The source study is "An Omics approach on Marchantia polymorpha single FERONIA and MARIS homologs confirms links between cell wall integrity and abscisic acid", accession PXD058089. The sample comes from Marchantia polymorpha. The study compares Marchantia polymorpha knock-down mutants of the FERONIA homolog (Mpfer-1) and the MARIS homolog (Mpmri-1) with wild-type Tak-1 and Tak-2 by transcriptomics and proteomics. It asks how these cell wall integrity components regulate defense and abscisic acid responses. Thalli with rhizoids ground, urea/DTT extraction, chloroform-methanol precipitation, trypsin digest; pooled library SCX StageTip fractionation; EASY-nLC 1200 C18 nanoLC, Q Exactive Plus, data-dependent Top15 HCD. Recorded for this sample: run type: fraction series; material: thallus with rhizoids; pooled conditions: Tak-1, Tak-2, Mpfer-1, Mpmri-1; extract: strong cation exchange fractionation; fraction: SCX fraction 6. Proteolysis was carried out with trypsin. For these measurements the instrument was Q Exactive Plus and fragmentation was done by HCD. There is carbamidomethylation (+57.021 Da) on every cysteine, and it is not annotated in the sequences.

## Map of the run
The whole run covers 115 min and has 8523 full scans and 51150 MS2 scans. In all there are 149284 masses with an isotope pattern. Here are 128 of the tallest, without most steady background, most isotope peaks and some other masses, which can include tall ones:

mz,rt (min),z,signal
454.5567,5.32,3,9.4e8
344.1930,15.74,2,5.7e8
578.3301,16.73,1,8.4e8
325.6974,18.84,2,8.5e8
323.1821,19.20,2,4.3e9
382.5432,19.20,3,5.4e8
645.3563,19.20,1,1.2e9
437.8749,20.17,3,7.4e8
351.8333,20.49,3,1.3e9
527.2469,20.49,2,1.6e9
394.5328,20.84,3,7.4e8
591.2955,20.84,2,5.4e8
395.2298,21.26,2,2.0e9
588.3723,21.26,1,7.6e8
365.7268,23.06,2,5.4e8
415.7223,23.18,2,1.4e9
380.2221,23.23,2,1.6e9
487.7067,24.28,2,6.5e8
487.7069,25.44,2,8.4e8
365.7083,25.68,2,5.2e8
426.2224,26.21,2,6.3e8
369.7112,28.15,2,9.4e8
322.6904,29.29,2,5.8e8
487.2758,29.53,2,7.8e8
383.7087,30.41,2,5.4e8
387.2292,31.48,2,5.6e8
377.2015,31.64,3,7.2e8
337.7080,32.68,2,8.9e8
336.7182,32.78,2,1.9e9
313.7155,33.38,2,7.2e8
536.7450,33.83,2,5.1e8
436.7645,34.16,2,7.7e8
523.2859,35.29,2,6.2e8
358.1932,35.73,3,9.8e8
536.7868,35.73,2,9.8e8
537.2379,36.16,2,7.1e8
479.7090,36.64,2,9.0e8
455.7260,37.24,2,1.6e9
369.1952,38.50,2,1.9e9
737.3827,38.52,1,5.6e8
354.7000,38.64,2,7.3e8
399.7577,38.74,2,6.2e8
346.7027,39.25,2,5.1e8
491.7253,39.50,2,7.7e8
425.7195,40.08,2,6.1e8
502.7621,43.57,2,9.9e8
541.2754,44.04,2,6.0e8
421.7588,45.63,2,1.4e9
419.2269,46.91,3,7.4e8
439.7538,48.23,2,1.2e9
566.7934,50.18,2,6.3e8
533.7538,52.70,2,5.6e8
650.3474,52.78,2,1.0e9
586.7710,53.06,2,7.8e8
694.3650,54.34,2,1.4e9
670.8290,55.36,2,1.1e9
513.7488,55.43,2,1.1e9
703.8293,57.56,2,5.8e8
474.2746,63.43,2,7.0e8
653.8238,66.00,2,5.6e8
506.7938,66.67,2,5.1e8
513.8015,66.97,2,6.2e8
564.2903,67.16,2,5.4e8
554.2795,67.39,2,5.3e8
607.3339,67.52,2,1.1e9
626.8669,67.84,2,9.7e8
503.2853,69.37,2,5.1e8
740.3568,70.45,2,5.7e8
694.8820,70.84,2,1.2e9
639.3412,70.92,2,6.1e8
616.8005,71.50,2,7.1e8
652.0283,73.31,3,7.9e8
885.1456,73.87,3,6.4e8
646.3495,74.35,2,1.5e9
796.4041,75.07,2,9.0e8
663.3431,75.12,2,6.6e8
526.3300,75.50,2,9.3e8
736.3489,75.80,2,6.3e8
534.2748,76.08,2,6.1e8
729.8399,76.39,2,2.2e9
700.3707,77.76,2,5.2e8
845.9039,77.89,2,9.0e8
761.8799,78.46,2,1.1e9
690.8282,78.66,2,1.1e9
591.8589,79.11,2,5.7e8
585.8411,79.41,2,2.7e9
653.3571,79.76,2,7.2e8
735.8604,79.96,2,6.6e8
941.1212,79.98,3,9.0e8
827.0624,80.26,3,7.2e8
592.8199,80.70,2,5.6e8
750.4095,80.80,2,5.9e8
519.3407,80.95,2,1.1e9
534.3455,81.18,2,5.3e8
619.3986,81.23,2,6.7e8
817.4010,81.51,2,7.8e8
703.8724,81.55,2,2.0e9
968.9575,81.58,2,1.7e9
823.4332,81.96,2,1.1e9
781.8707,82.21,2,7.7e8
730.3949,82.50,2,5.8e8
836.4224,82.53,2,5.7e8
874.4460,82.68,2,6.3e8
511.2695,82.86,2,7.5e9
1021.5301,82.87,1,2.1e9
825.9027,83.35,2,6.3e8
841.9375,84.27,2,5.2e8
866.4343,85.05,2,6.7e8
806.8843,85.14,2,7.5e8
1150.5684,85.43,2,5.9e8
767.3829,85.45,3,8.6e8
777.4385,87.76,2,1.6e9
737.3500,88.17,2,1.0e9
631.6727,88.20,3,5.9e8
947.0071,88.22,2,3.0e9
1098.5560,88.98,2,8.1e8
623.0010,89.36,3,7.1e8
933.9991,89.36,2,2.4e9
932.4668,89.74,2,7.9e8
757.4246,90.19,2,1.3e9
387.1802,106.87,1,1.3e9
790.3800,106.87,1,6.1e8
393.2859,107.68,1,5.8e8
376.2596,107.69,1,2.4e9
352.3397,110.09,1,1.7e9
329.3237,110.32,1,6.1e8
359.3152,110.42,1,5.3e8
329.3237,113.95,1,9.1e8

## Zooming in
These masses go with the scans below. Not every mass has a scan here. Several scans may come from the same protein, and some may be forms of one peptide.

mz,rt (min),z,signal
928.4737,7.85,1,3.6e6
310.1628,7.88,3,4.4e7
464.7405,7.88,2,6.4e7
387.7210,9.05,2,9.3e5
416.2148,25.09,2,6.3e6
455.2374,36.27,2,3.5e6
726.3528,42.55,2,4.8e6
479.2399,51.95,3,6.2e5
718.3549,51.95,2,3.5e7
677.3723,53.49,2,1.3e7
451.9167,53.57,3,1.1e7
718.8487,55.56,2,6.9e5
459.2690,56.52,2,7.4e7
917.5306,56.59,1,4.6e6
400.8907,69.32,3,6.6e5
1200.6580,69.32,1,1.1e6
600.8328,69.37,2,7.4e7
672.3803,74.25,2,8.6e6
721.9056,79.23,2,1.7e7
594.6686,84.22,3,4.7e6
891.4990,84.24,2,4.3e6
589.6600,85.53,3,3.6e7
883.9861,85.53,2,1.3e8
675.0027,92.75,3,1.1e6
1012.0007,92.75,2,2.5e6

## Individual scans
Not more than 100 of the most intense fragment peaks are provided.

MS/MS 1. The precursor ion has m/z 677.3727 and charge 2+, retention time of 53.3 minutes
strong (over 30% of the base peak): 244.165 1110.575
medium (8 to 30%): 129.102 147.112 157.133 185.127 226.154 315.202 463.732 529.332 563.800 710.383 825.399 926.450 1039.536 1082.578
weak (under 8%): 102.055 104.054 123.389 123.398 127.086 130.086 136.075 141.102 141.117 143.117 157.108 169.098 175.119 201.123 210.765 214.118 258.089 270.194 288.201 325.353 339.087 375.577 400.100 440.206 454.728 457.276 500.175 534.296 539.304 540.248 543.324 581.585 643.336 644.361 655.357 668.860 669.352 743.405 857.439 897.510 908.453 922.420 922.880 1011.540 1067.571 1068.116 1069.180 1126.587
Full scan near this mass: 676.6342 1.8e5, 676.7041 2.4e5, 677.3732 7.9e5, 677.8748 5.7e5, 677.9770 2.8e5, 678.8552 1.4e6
Top hit: RLPEVDDTIAPK, probability 99%
From: peptidylprolyl isomerase (AXG93_1468s1000, A0A176W5K0)
Assignments: 102.055 [imm. E]; 129.102 [y1-H2O]; 130.086 [y1-NH3]; 141.102 [internal AP-CO]; 147.112 [y1]; 157.133 [internal IA-CO]; 169.098 [internal AP]; 185.127 [internal IA]; 226.154 [y2-H2O]; 244.165 [y2]; 270.194 [b2]; 315.202 [y3]; 454.728 [b8-H2O++]; 463.732 [b8++]; 529.332 [y5]; 644.361 [y6]; 668.860 [precursor-NH3++]; 710.383 [b6]; 825.399 [b7]; 908.453 [b8-H2O]; 926.450 [b8]; 1011.540 [a9]; 1039.536 [b9]; 1082.578 [a10]; 1110.575 [b10]

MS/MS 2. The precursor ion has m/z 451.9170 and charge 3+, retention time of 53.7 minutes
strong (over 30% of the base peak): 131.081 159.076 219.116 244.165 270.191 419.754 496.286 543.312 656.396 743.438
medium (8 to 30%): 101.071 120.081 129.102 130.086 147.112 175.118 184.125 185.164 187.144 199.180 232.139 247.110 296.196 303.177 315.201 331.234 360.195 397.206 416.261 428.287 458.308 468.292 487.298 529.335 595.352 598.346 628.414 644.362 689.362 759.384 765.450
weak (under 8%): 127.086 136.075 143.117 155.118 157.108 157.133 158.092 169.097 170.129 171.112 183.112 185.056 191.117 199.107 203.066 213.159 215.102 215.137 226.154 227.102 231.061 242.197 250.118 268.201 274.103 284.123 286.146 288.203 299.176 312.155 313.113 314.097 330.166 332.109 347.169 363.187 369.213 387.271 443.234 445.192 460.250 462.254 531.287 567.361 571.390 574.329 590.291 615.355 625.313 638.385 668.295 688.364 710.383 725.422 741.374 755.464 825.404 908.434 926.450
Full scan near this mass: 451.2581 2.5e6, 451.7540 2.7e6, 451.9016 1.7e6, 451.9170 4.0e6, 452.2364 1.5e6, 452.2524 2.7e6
The same neutral mass as scan 1, at another charge and at about the same time. Recurring here: scan 1's b6, b7, b8, y1, y2, y3, y5 and y6.
Top hit: RLPEVDDTIAPK, probability 99%
From: peptidylprolyl isomerase (AXG93_1468s1000, A0A176W5K0)
Assignments: 127.086 [b2-NH3++]; 129.102 [y1-H2O]; 130.086 [y1-NH3]; 147.112 [y1]; 175.118 [b3-H2O++]; 184.125 [b3++]; 226.154 [y2-H2O]; 242.197 [a2]; 244.165 [y2]; 270.191 [b2]; 312.155 [internal DTI-H2O]; 314.097 [internal DDT-H2O]; 315.201 [y3]; 330.166 [internal DTI]; 332.109 [internal DDT]; 428.287 [y4]; 445.192 [internal DDTI]; 468.292 [a4]; 496.286 [b4]; 529.335 [y5]; 567.361 [a5]; 595.352 [b5]; 644.362 [y6]; 710.383 [b6]; 741.374 [y7-H2O]; 759.384 [y7]; 825.404 [b7]; 908.434 [b8-H2O]; 926.450 [b8]
Looks chimeric with: M(+15.99)VIPDALK, charge 2, m/z 451.75; its peaks: 247.110 [b2]; 331.234 [y3]; 360.195 [b3]; 543.312 [y5]; 656.396 [y6]; 755.464 [y7]

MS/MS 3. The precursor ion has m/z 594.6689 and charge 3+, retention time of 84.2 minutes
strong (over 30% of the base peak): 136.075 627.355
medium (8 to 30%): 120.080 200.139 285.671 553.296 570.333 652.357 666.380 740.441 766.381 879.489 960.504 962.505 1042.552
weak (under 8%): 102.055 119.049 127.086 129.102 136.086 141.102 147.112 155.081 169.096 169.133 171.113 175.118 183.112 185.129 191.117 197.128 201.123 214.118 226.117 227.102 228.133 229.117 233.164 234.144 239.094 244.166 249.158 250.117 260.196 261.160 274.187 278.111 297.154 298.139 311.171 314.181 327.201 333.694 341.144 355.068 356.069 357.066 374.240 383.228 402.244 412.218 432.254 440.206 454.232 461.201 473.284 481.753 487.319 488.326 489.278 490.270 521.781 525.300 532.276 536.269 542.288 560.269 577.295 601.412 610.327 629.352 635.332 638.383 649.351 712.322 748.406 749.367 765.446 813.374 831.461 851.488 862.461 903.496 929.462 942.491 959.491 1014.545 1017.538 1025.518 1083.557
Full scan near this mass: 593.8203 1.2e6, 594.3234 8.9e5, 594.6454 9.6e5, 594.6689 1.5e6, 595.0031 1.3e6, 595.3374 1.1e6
Top hit: IPENVLVNYIGPAQVR, probability 99%
From: peptidylprolyl isomerase (AXG93_1468s1000, A0A176W5K0)
Assignments: 102.055 [imm. E]; 127.086 [internal GP-CO]; 136.075 [imm. Y]; 141.102 [internal PA-CO]; 155.081 [internal GP]; 169.096 [internal PA]; 171.113 [internal IG]; 175.118 [y1]; 200.139 [internal QV-CO]; 214.118 [internal NV]; 226.117 [internal GPA]; 227.102 [internal PE]; 228.133 [internal QV]; 250.117 [internal NY-CO]; 274.187 [y2]; 278.111 [internal NY]; 285.671 [y5++]; 297.154 [internal PAQ]; 314.181 [y6++]; 327.201 [internal NVL]; 341.144 [internal PEN]; 402.244 [y3]; 454.232 [b4]; 473.284 [y4]; 525.300 [a5]; 536.269 [b5-NH3]; 553.296 [b5]; 570.333 [y5]; 610.327 [y6-NH3]; 627.355 [y6]; 638.383 [a6]; 649.351 [b6-NH3]; 666.380 [b6]; 740.441 [y7]; 765.446 [b7]; 862.461 [b8-NH3]; 879.489 [b8]; 903.496 [y8]; 1017.538 [y9]; 1025.518 [b9-NH3]; 1042.552 [b9]

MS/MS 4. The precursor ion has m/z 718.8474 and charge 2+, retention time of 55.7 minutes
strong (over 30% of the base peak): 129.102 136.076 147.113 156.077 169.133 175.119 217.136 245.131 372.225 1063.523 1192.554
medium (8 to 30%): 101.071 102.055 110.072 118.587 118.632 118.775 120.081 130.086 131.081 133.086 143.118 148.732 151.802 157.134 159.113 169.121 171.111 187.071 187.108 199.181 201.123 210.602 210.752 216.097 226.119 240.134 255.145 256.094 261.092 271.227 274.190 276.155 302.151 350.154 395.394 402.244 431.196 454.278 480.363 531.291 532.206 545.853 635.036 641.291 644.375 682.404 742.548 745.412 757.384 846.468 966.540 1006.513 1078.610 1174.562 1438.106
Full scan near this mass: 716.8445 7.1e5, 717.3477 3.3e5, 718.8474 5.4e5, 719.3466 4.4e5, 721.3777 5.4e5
Top hit: LMEGCTTIQ(+0.98)QVR, probability 90%; alternatively LMEGCTTIQQ(+0.98)VR, probability 5%
From: peptidylprolyl isomerase (AXG93_1468s1000, A0A176W5K0)
Assignments, taking the likeliest candidate: 101.071 [imm. Q]; 102.055 [imm. E]; 175.119 [y1]; 217.136 [a2]; 245.131 [b2]; 274.190 [y2]; 402.244 [y3]; 431.196 [b4]; 531.291 [y4]; 644.375 [y5]; 745.412 [y6]; 846.468 [y7]; 1006.513 [y8]; 1063.523 [y9]; 1174.562 [y10-H2O]; 1192.554 [y10]

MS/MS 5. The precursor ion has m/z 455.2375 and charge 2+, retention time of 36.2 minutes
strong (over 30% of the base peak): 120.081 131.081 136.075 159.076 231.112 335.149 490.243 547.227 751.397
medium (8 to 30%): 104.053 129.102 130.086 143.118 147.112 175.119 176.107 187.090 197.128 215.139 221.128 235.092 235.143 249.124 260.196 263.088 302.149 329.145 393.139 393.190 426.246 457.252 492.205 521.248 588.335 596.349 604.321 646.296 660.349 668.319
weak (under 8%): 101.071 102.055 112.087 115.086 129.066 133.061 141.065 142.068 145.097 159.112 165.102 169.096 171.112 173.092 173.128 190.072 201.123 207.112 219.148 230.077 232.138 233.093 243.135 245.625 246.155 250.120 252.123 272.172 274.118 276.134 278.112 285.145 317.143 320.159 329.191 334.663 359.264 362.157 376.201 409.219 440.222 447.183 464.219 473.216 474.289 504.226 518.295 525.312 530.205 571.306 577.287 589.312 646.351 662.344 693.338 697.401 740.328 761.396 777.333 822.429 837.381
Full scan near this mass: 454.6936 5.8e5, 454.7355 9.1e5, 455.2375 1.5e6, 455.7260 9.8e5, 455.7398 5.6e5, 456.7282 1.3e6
Top hit: SAYNDVIK, probability 99%
From: peptidylprolyl isomerase (AXG93_1468s1000, A0A176W5K0)
Assignments: 129.102 [y1-H2O]; 130.086 [y1-NH3]; 131.081 [a2]; 136.075 [imm. Y]; 141.065 [b2-H2O]; 147.112 [y1]; 159.076 [b2]; 260.196 [y2]; 329.145 [internal NDV]; 359.264 [y3]; 376.201 [y6++]; 393.139 [internal YND]; 474.289 [y4]; 492.205 [internal YNDV]; 571.306 [y5-NH3]; 588.335 [y5]; 751.397 [y6]; 822.429 [y7]

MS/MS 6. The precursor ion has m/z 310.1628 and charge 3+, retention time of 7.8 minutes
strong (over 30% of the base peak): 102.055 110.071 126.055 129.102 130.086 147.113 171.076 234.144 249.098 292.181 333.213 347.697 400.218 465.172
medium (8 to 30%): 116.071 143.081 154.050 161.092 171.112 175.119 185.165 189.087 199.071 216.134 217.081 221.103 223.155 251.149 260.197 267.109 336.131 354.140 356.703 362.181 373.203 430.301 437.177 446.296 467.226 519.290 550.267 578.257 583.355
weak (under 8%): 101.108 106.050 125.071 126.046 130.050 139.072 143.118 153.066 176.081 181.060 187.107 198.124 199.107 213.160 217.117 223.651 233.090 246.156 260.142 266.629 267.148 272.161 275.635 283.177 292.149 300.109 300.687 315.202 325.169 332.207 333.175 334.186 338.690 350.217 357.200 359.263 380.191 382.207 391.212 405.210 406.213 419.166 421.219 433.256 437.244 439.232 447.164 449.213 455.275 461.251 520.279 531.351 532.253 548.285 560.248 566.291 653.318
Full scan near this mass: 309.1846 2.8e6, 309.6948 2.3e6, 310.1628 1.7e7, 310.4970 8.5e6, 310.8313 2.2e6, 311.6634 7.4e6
Top hit: ESEHIVSK, probability 99%
From: peptidylprolyl isomerase (AXG93_1468s1000, A0A176W5K0)
Assignments: 101.108 [imm. K]; 102.055 [a1]; 110.071 [imm. H]; 129.102 [y1-H2O]; 130.086 [y1-NH3]; 147.113 [y1]; 185.165 [internal IV-CO]; 187.107 [internal VS]; 189.087 [a2]; 199.071 [b2-H2O]; 213.160 [internal IV]; 216.134 [y2-H2O]; 217.081 [b2]; 217.117 [y2-NH3]; 223.155 [internal HI-CO]; 223.651 [y4++]; 233.090 [b4-H2O++]; 234.144 [y2]; 249.098 [internal EH-H2O]; 251.149 [internal HI]; 267.109 [internal EH]; 267.148 [y7+++]; 283.177 [y5-H2O++]; 292.181 [y5++]; 315.202 [y3-H2O]; 333.213 [y3]; 336.131 [internal SEH-H2O]; 347.697 [y6-H2O++]; 350.217 [internal HIV]; 354.140 [internal SEH]; 356.703 [y6++]; 362.181 [internal EHI-H2O]; 380.191 [internal EHI]; 391.212 [y7-H2O++]; 400.218 [y7++]; 446.296 [y4]; 465.172 [b4-H2O]; 467.226 [internal SEHI]; 578.257 [b5-H2O]; 583.355 [y5]

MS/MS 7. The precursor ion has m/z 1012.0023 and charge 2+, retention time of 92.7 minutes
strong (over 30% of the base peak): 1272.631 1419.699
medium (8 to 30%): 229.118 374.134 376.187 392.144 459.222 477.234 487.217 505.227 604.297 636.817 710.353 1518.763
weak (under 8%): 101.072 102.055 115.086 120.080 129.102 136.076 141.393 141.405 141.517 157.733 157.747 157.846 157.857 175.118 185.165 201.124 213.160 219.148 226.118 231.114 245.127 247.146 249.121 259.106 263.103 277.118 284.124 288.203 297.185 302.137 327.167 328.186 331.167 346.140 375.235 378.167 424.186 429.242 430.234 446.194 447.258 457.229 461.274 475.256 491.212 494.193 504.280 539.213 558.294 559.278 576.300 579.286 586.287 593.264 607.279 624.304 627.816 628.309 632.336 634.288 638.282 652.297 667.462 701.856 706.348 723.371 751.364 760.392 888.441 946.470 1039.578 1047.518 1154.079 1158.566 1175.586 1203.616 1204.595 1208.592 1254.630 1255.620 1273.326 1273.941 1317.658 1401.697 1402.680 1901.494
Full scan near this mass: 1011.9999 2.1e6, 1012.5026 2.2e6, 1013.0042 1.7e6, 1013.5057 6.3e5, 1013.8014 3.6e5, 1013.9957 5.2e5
Top hit: EFDLVFPQTWQQESLR, probability 99%
From: peptidylprolyl isomerase (AXG93_1468s1000, A0A176W5K0)
Assignments: 101.072 [imm. Q]; 102.055 [a1]; 120.080 [imm. F]; 175.118 [y1]; 185.165 [internal LV-CO]; 201.124 [internal SL]; 213.160 [internal LV]; 226.118 [internal PQ]; 229.118 [internal DL]; 245.127 [internal FP]; 249.121 [a2]; 259.106 [b2-H2O]; 263.103 [internal FD]; 277.118 [b2]; 288.203 [y2]; 327.167 [internal PQT]; 328.186 [internal DLV]; 374.134 [b3-H2O]; 375.235 [y3]; 376.187 [internal FDL]; 392.144 [b3]; 475.256 [internal FDLV]; 477.234 [a4]; 487.217 [b4-H2O]; 504.280 [y4]; 505.227 [b4]; 576.300 [a5]; 579.286 [y9-H2O++]; 586.287 [b5-H2O]; 604.297 [b5]; 627.816 [y10-H2O++]; 628.309 [y10-NH3++]; 632.336 [y5]; 636.817 [y10++]; 710.353 [y11++]; 723.371 [a6]; 751.364 [b6]; 760.392 [y6]; 946.470 [y7]; 1047.518 [y8]; 1158.566 [y9-NH3]; 1175.586 [y9]; 1254.630 [y10-H2O]; 1272.631 [y10]; 1401.697 [y11-H2O]; 1402.680 [y11-NH3]; 1419.699 [y11]; 1518.763 [y12]

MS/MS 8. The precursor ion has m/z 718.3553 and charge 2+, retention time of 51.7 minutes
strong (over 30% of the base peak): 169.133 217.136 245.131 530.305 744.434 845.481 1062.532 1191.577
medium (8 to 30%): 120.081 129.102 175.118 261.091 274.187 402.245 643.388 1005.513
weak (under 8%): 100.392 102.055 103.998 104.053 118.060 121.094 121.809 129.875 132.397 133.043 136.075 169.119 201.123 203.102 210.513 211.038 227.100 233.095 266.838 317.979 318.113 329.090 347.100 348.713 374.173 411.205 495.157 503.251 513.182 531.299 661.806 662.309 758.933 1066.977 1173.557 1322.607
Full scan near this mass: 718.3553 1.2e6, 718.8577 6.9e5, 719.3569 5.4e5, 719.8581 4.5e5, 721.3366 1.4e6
Relative to scan 4, the neutral mass is about 0.98 Da lighter. The peaks in common include that scan's b2, y1, y2 and y3. Moved by the same mass: that scan's y4 to 530.305, y5 to 643.388, y6 to 744.434, y7 to 845.481, y8 to 1005.513.
Top hit: LMEGCTTIQQVR, probability 99%
From: peptidylprolyl isomerase (AXG93_1468s1000, A0A176W5K0)
Assignments: 102.055 [imm. E]; 104.053 [imm. M]; 133.043 [imm. C(cam)]; 175.118 [y1]; 203.102 [internal TT]; 217.136 [a2]; 233.095 [internal ME-CO]; 245.131 [b2]; 261.091 [internal ME]; 274.187 [y2]; 318.113 [internal MEG]; 329.090 [internal EGC-H2O]; 347.100 [internal EGC]; 374.173 [b3]; 402.245 [y3]; 530.305 [y4]; 643.388 [y5]; 661.806 [y11++]; 662.309 [y11++ isotope]; 744.434 [y6]; 845.481 [y7]; 1005.513 [y8]; 1062.532 [y9]; 1173.557 [y10-H2O]; 1191.577 [y10]; 1322.607 [y11]

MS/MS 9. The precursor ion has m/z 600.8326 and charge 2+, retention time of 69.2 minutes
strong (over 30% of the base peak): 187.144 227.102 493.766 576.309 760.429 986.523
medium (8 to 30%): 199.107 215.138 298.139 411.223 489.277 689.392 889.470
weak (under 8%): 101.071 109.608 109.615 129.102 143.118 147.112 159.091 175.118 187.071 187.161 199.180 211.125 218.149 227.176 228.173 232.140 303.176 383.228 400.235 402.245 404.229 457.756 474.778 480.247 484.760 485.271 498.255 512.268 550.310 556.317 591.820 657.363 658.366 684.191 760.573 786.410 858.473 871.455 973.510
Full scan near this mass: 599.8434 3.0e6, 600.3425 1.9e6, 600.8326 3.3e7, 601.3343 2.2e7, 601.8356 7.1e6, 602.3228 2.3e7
Top hit: TLPEALSSVAGR, probability 99%
From: peptidylprolyl isomerase (AXG93_1468s1000, A0A176W5K0)
Assignments: 175.118 [y1]; 187.144 [a2]; 199.107 [internal PE-CO]; 215.138 [b2]; 227.102 [internal PE]; 232.140 [y2]; 298.139 [internal PEA]; 303.176 [y3]; 402.245 [y4]; 411.223 [internal LPEA]; 484.760 [y10-H2O++]; 489.277 [y5]; 493.766 [y10++]; 498.255 [internal PEALS]; 512.268 [b5]; 550.310 [y11++]; 576.309 [y6]; 591.820 [precursor-H2O++]; 689.392 [y7]; 760.429 [y8]; 871.455 [y9-H2O]; 889.470 [y9]; 986.523 [y10]

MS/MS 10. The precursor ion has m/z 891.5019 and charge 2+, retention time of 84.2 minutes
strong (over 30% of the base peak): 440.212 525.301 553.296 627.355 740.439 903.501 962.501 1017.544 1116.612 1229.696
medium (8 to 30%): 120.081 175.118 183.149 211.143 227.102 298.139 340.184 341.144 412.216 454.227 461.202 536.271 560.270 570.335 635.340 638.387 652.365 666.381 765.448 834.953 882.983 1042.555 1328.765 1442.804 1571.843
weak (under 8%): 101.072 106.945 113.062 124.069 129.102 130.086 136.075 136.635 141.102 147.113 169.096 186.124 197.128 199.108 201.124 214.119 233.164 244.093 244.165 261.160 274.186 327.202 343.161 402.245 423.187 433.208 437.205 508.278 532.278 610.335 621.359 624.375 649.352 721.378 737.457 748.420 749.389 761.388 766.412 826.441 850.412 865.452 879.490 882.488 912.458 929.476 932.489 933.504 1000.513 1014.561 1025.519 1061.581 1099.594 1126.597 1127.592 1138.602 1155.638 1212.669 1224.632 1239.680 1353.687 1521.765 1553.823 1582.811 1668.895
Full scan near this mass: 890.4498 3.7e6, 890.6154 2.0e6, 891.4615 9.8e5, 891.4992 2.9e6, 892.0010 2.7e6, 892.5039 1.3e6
Same neutral mass as scan 3, in a different charge state and at about the same time. Shared peaks include that scan's y1, y2, y3, y5, y6, y7, y8 and y9.
Top hit: IPENVLVNYIGPAQVR, probability 99%
From: peptidylprolyl isomerase (AXG93_1468s1000, A0A176W5K0)
Assignments: 101.072 [imm. Q]; 136.075 [imm. Y]; 141.102 [internal PA-CO]; 169.096 [internal PA]; 175.118 [y1]; 183.149 [a2]; 186.124 [internal NV-CO]; 199.108 [internal PE-CO]; 211.143 [b2]; 214.119 [internal NV]; 227.102 [internal PE]; 244.093 [internal EN]; 274.186 [y2]; 327.202 [internal NVL]; 340.184 [b3]; 341.144 [internal PEN]; 343.161 [internal ENV]; 402.245 [y3]; 437.205 [b4-NH3]; 440.212 [internal PENV]; 454.227 [b4]; 525.301 [a5]; 536.271 [b5-NH3]; 553.296 [b5]; 570.335 [y5]; 610.335 [y6-NH3]; 627.355 [y6]; 638.387 [a6]; 649.352 [b6-NH3]; 652.365 [internal PENVLV]; 666.381 [b6]; 737.457 [a7]; 740.439 [y7]; 748.420 [b7-NH3]; 765.448 [b7]; 826.441 [y15-NH3++]; 834.953 [y15++]; 879.490 [b8]; 882.488 [precursor-H2O++]; 882.983 [precursor-NH3++]; 903.501 [y8]; 1000.513 [y9-NH3]; 1014.561 [a9]; 1017.544 [y9]; 1025.519 [b9-NH3]; 1042.555 [b9]; 1099.594 [y10-NH3]; 1116.612 [y10]; 1138.602 [b10-NH3]; 1155.638 [b10]; 1212.669 [b11]; 1229.696 [y11]; 1328.765 [y12]; 1442.804 [y13]; 1571.843 [y14]; 1668.895 [y15]

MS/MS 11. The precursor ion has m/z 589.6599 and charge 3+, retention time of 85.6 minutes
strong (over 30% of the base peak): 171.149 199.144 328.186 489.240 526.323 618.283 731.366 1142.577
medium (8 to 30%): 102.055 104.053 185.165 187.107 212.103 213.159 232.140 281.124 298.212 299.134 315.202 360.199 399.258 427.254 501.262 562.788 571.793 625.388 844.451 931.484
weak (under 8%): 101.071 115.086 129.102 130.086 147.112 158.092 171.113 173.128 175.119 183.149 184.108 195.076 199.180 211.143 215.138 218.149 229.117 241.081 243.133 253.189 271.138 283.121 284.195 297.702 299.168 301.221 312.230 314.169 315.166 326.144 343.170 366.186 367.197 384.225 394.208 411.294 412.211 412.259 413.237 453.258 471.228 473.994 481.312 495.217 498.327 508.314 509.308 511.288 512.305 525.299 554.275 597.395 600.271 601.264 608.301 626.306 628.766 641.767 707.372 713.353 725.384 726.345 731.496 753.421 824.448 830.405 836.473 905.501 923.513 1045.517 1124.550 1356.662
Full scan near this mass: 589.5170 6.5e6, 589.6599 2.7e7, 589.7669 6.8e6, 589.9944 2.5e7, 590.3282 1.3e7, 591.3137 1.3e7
Top hit: VVVLDVPNSLLEEQGR, probability 99%
From: peptidylprolyl isomerase (AXG93_1468s1000, A0A176W5K0)
Assignments: 101.071 [imm. Q]; 102.055 [imm. E]; 158.092 [y1-NH3]; 171.149 [a2]; 175.119 [y1]; 184.108 [internal PN-CO]; 185.165 [internal VL-CO]; 199.144 [b2]; 212.103 [internal PN]; 213.159 [internal VL]; 215.138 [internal LE-CO]; 229.117 [internal LD]; 232.140 [y2]; 243.133 [internal LE]; 281.124 [internal PNS-H2O]; 298.212 [b3]; 299.134 [internal PNS]; 312.230 [internal VVL]; 315.166 [internal NSL]; 328.186 [internal VLD]; 343.170 [y3-NH3]; 360.199 [y3]; 366.186 [y6++]; 411.294 [b4]; 427.254 [internal VVLD]; 471.228 [y4-H2O]; 489.240 [y4]; 498.327 [a5]; 508.314 [b5-H2O]; 525.299 [internal PNSLL]; 526.323 [b5]; 562.788 [y10-H2O++]; 571.793 [y10++]; 597.395 [a6]; 600.271 [y5-H2O]; 618.283 [y5]; 625.388 [b6]; 713.353 [y6-H2O]; 731.366 [y6]; 844.451 [y7]; 905.501 [b9-H2O]; 923.513 [b9]; 931.484 [y8]; 1045.517 [y9]; 1142.577 [y10]; 1356.662 [y12]

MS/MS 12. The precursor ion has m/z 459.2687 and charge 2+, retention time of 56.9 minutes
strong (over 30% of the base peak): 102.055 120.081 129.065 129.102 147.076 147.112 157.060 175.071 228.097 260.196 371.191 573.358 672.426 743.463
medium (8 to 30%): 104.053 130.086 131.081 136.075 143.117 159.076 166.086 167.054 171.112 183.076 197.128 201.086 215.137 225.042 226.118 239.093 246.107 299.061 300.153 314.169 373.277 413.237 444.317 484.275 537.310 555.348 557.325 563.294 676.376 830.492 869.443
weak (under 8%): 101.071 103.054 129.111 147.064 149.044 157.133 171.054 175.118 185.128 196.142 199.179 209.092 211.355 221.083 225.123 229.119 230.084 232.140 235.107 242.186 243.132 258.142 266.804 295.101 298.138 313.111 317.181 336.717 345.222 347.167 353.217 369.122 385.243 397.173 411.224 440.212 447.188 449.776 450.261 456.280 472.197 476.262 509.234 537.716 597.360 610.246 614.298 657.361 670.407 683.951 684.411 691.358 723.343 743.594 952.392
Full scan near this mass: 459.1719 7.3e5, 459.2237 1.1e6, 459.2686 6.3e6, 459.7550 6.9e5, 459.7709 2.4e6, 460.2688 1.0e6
Top hit: SSAVEAILK, probability 99%
From: peptidylprolyl isomerase (AXG93_1468s1000, A0A176W5K0)
Assignments: 102.055 [imm. E]; 129.102 [y1-H2O]; 130.086 [y1-NH3]; 131.081 [internal SA-CO]; 143.117 [internal AV-CO]; 147.076 [a2]; 147.112 [y1]; 157.060 [b2-H2O]; 157.133 [internal AI-CO]; 159.076 [internal SA]; 171.112 [internal AV]; 175.071 [b2]; 183.076 [internal EA-H2O]; 185.128 [internal AI]; 201.086 [internal EA]; 228.097 [b3-H2O]; 229.119 [internal VE]; 242.186 [y2-H2O]; 246.107 [b3]; 258.142 [internal SAV]; 260.196 [y2]; 300.153 [internal AVE]; 314.169 [internal EAI]; 336.717 [y6++]; 371.191 [internal AVEA]; 373.277 [y3]; 413.237 [internal VEAI]; 444.317 [y4]; 450.261 [precursor-H2O++]; 555.348 [y5-H2O]; 573.358 [y5]; 672.426 [y6]; 743.463 [y7]; 830.492 [y8]

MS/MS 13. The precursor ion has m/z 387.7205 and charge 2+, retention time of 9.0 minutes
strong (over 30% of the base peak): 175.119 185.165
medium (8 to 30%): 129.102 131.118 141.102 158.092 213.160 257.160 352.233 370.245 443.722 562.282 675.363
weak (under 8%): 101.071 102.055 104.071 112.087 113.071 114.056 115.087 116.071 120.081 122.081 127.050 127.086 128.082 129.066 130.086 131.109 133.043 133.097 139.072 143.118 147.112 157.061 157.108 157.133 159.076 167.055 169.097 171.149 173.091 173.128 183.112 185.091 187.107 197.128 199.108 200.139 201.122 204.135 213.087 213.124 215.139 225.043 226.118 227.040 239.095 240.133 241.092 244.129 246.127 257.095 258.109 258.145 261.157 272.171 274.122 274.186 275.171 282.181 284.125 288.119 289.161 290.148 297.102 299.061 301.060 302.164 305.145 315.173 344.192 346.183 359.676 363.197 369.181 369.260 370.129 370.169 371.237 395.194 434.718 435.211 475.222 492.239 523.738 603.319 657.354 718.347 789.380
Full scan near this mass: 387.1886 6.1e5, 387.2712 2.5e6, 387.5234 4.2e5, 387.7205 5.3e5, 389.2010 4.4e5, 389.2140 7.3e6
Top hit: VLSAEQK, probability 90%
From: peptidylprolyl isomerase (AXG93_1468s1000, A0A176W5K0)
Assignments: 101.071 [imm. Q]; 102.055 [imm. E]; 129.102 [y1-H2O]; 130.086 [y1-NH3]; 147.112 [y1]; 185.165 [a2]; 213.160 [b2]; 257.160 [y2-H2O]; 258.145 [y2-NH3]; 275.171 [y2]; 282.181 [b3-H2O]; 288.119 [internal SAE]; 562.282 [y5]; 657.354 [y6-H2O]; 675.363 [y6]

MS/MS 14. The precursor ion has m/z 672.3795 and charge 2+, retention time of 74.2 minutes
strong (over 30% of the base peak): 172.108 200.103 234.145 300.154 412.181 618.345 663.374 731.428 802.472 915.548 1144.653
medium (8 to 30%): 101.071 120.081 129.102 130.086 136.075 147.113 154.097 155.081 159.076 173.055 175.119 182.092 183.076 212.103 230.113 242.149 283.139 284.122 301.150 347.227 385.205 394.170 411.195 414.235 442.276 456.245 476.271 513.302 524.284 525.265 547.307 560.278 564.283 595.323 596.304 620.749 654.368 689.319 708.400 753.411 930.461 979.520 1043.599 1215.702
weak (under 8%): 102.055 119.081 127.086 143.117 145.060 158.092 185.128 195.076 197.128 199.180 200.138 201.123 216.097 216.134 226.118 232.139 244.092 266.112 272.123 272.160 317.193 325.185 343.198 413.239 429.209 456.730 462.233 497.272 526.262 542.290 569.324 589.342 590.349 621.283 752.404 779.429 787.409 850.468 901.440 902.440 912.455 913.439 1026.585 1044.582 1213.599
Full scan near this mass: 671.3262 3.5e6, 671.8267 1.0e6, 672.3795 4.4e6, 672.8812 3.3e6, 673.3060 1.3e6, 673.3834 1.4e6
Top hit: QATQLAIAAELSK, probability 99%
From: peptidylprolyl isomerase (AXG93_1468s1000, A0A176W5K0)
Assignments: 101.071 [a1]; 102.055 [imm. E]; 129.102 [y1-H2O]; 130.086 [y1-NH3]; 147.113 [y1]; 172.108 [a2]; 182.092 [b2-H2O]; 183.076 [b2-NH3]; 185.128 [internal LA]; 200.103 [b2]; 201.123 [internal LS]; 212.103 [internal TQ-H2O]; 216.134 [y2-H2O]; 230.113 [internal TQ]; 234.145 [y2]; 242.149 [internal QL]; 272.123 [internal AAE]; 283.139 [b3-H2O]; 284.122 [b3-NH3]; 301.150 [b3]; 325.185 [internal TQL-H2O]; 343.198 [internal TQL]; 347.227 [y3]; 385.205 [internal IAAE]; 411.195 [b4-H2O]; 412.181 [b4-NH3]; 414.235 [internal ATQL]; 429.209 [b4]; 476.271 [y4]; 513.302 [y10-H2O++]; 524.284 [b5-H2O]; 525.265 [b5-NH3]; 542.290 [b5]; 547.307 [y5]; 595.323 [b6-H2O]; 596.304 [b6-NH3]; 618.345 [y6]; 663.374 [precursor-H2O++]; 708.400 [b7-H2O]; 731.428 [y7]; 802.472 [y8]; 915.548 [y9]; 979.520 [b10-H2O]; 1026.585 [y10-NH3]; 1043.599 [y10]; 1144.653 [y11]; 1215.702 [y12]

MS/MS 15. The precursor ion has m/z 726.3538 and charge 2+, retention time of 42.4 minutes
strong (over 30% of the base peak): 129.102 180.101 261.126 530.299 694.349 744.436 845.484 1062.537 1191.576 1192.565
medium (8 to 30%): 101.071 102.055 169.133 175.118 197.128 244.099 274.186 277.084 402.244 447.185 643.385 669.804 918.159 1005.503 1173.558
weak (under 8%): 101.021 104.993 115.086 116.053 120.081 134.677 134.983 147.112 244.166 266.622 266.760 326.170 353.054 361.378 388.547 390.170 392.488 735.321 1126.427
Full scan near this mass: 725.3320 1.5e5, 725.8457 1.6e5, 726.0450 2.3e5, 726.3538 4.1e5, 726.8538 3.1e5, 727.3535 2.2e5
Compared with scan 8, this peptide measures about 16.00 Da heavier. Recurring here: that scan's y3, y4, y5, y6, y7, y8, y9 and y10. Moved by the same mass, divided by the ion's charge: that scan's b2 to 261.126, b3 to 390.170, y11++ to 669.804.
Top hit: LM(+15.99)EGCTTIQQVR, probability 99%
From: peptidylprolyl isomerase (AXG93_1468s1000, A0A176W5K0)
Assignments: 101.071 [imm. Q]; 102.055 [imm. E]; 175.118 [y1]; 197.128 [b2-CH4SO]; 261.126 [b2]; 274.186 [y2]; 277.084 [internal M(+15.99)E]; 326.170 [b3-CH4SO]; 390.170 [b3]; 402.244 [y3]; 447.185 [b4]; 530.299 [y4]; 643.385 [y5]; 669.804 [y11++]; 694.349 [precursor-CH4SO++]; 744.436 [y6]; 845.484 [y7]; 1005.503 [y8]; 1062.537 [y9]; 1173.558 [y10-H2O]; 1191.576 [y10]

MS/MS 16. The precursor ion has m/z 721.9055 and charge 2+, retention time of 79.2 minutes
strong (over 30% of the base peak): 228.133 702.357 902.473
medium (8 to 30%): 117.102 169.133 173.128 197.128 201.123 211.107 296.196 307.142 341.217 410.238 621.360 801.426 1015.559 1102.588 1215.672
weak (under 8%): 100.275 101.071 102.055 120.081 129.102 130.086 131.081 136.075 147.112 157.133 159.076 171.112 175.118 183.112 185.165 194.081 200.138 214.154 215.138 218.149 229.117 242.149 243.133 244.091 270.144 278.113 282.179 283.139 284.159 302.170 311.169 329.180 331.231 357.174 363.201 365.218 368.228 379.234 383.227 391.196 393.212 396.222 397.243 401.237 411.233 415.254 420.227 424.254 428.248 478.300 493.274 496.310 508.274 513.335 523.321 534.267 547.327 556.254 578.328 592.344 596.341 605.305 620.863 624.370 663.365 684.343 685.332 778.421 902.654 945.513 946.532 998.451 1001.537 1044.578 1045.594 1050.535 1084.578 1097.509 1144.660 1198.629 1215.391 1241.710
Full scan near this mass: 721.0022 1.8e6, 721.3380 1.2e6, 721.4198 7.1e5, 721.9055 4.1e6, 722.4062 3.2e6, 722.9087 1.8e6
Top hit: VQLSITVPANICK, probability 99%
From: peptidylprolyl isomerase (AXG93_1468s1000, A0A176W5K0)
Assignments: 101.071 [imm. Q]; 129.102 [y1-H2O]; 130.086 [y1-NH3]; 147.112 [y1]; 169.133 [internal VP-CO]; 173.128 [internal LS-CO]; 183.112 [internal LS-H2O]; 197.128 [internal VP]; 200.138 [a2]; 201.123 [internal LS]; 211.107 [b2-NH3]; 214.154 [internal QL-CO]; 215.138 [internal IT]; 228.133 [b2]; 242.149 [internal QL]; 283.139 [internal PAN]; 284.159 [internal SIT-H2O]; 302.170 [internal SIT]; 307.142 [y2]; 311.169 [internal QLS-H2O]; 329.180 [internal QLS]; 341.217 [b3]; 396.222 [internal PANI]; 401.237 [internal SITV]; 410.238 [b4-H2O]; 415.254 [internal LSIT]; 420.227 [y3]; 428.248 [b4]; 523.321 [b5-H2O]; 534.267 [y4]; 556.254 [internal PANIC]; 605.305 [y5]; 624.370 [b6-H2O]; 663.365 [y12-H2O++]; 685.332 [y6-NH3]; 702.357 [y6]; 801.426 [y7]; 902.473 [y8]; 1015.559 [y9]; 1084.578 [y10-H2O]; 1102.588 [y10]; 1215.672 [y11]

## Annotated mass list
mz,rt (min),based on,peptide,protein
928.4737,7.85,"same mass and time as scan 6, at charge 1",ESEHIVSK,peptidylprolyl isomerase (A0A176W5K0)
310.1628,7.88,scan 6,ESEHIVSK,peptidylprolyl isomerase (A0A176W5K0)
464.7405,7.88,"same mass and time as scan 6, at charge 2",ESEHIVSK,peptidylprolyl isomerase (A0A176W5K0)
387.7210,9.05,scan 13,VLSAEQK,peptidylprolyl isomerase (A0A176W5K0)
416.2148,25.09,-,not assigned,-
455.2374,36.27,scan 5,SAYNDVIK,peptidylprolyl isomerase (A0A176W5K0)
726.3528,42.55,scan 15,LM(+15.99)EGCTTIQQVR,peptidylprolyl isomerase (A0A176W5K0)
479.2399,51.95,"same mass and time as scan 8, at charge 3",LMEGCTTIQQVR,peptidylprolyl isomerase (A0A176W5K0)
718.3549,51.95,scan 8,LMEGCTTIQQVR,peptidylprolyl isomerase (A0A176W5K0)
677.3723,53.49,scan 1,RLPEVDDTIAPK,peptidylprolyl isomerase (A0A176W5K0)
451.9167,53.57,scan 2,RLPEVDDTIAPK,peptidylprolyl isomerase (A0A176W5K0)
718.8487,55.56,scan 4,LMEGCTTIQ(+0.98)QVR (site uncertain),peptidylprolyl isomerase (A0A176W5K0)
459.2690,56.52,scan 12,SSAVEAILK,peptidylprolyl isomerase (A0A176W5K0)
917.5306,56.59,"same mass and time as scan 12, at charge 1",SSAVEAILK,peptidylprolyl isomerase (A0A176W5K0)
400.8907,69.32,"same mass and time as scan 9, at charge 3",TLPEALSSVAGR,peptidylprolyl isomerase (A0A176W5K0)
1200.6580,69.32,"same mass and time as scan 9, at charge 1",TLPEALSSVAGR,peptidylprolyl isomerase (A0A176W5K0)
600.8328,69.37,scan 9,TLPEALSSVAGR,peptidylprolyl isomerase (A0A176W5K0)
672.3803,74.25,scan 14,QATQLAIAAELSK,peptidylprolyl isomerase (A0A176W5K0)
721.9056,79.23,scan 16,VQLSITVPANICK,peptidylprolyl isomerase (A0A176W5K0)
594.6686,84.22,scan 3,IPENVLVNYIGPAQVR,peptidylprolyl isomerase (A0A176W5K0)
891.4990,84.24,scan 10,IPENVLVNYIGPAQVR,peptidylprolyl isomerase (A0A176W5K0)
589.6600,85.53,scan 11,VVVLDVPNSLLEEQGR,peptidylprolyl isomerase (A0A176W5K0)
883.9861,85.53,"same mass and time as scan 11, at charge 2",VVVLDVPNSLLEEQGR,peptidylprolyl isomerase (A0A176W5K0)
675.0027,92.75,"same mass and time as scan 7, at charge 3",EFDLVFPQTWQQESLR,peptidylprolyl isomerase (A0A176W5K0)
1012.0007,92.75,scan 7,EFDLVFPQTWQQESLR,peptidylprolyl isomerase (A0A176W5K0)

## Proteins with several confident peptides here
- Scans 1, 2, 3, 4, 5, 6, 7, 8, 9, 10, 11, 12, 13, 14, 15 and 16: 12 peptides of peptidylprolyl isomerase (AXG93_1468s1000, A0A176W5K0). These scans cover residues 106-126, 143-167, 169-180, 184-191, 291-297, 335-350, 367-390 and 407-435 of its 557 residues.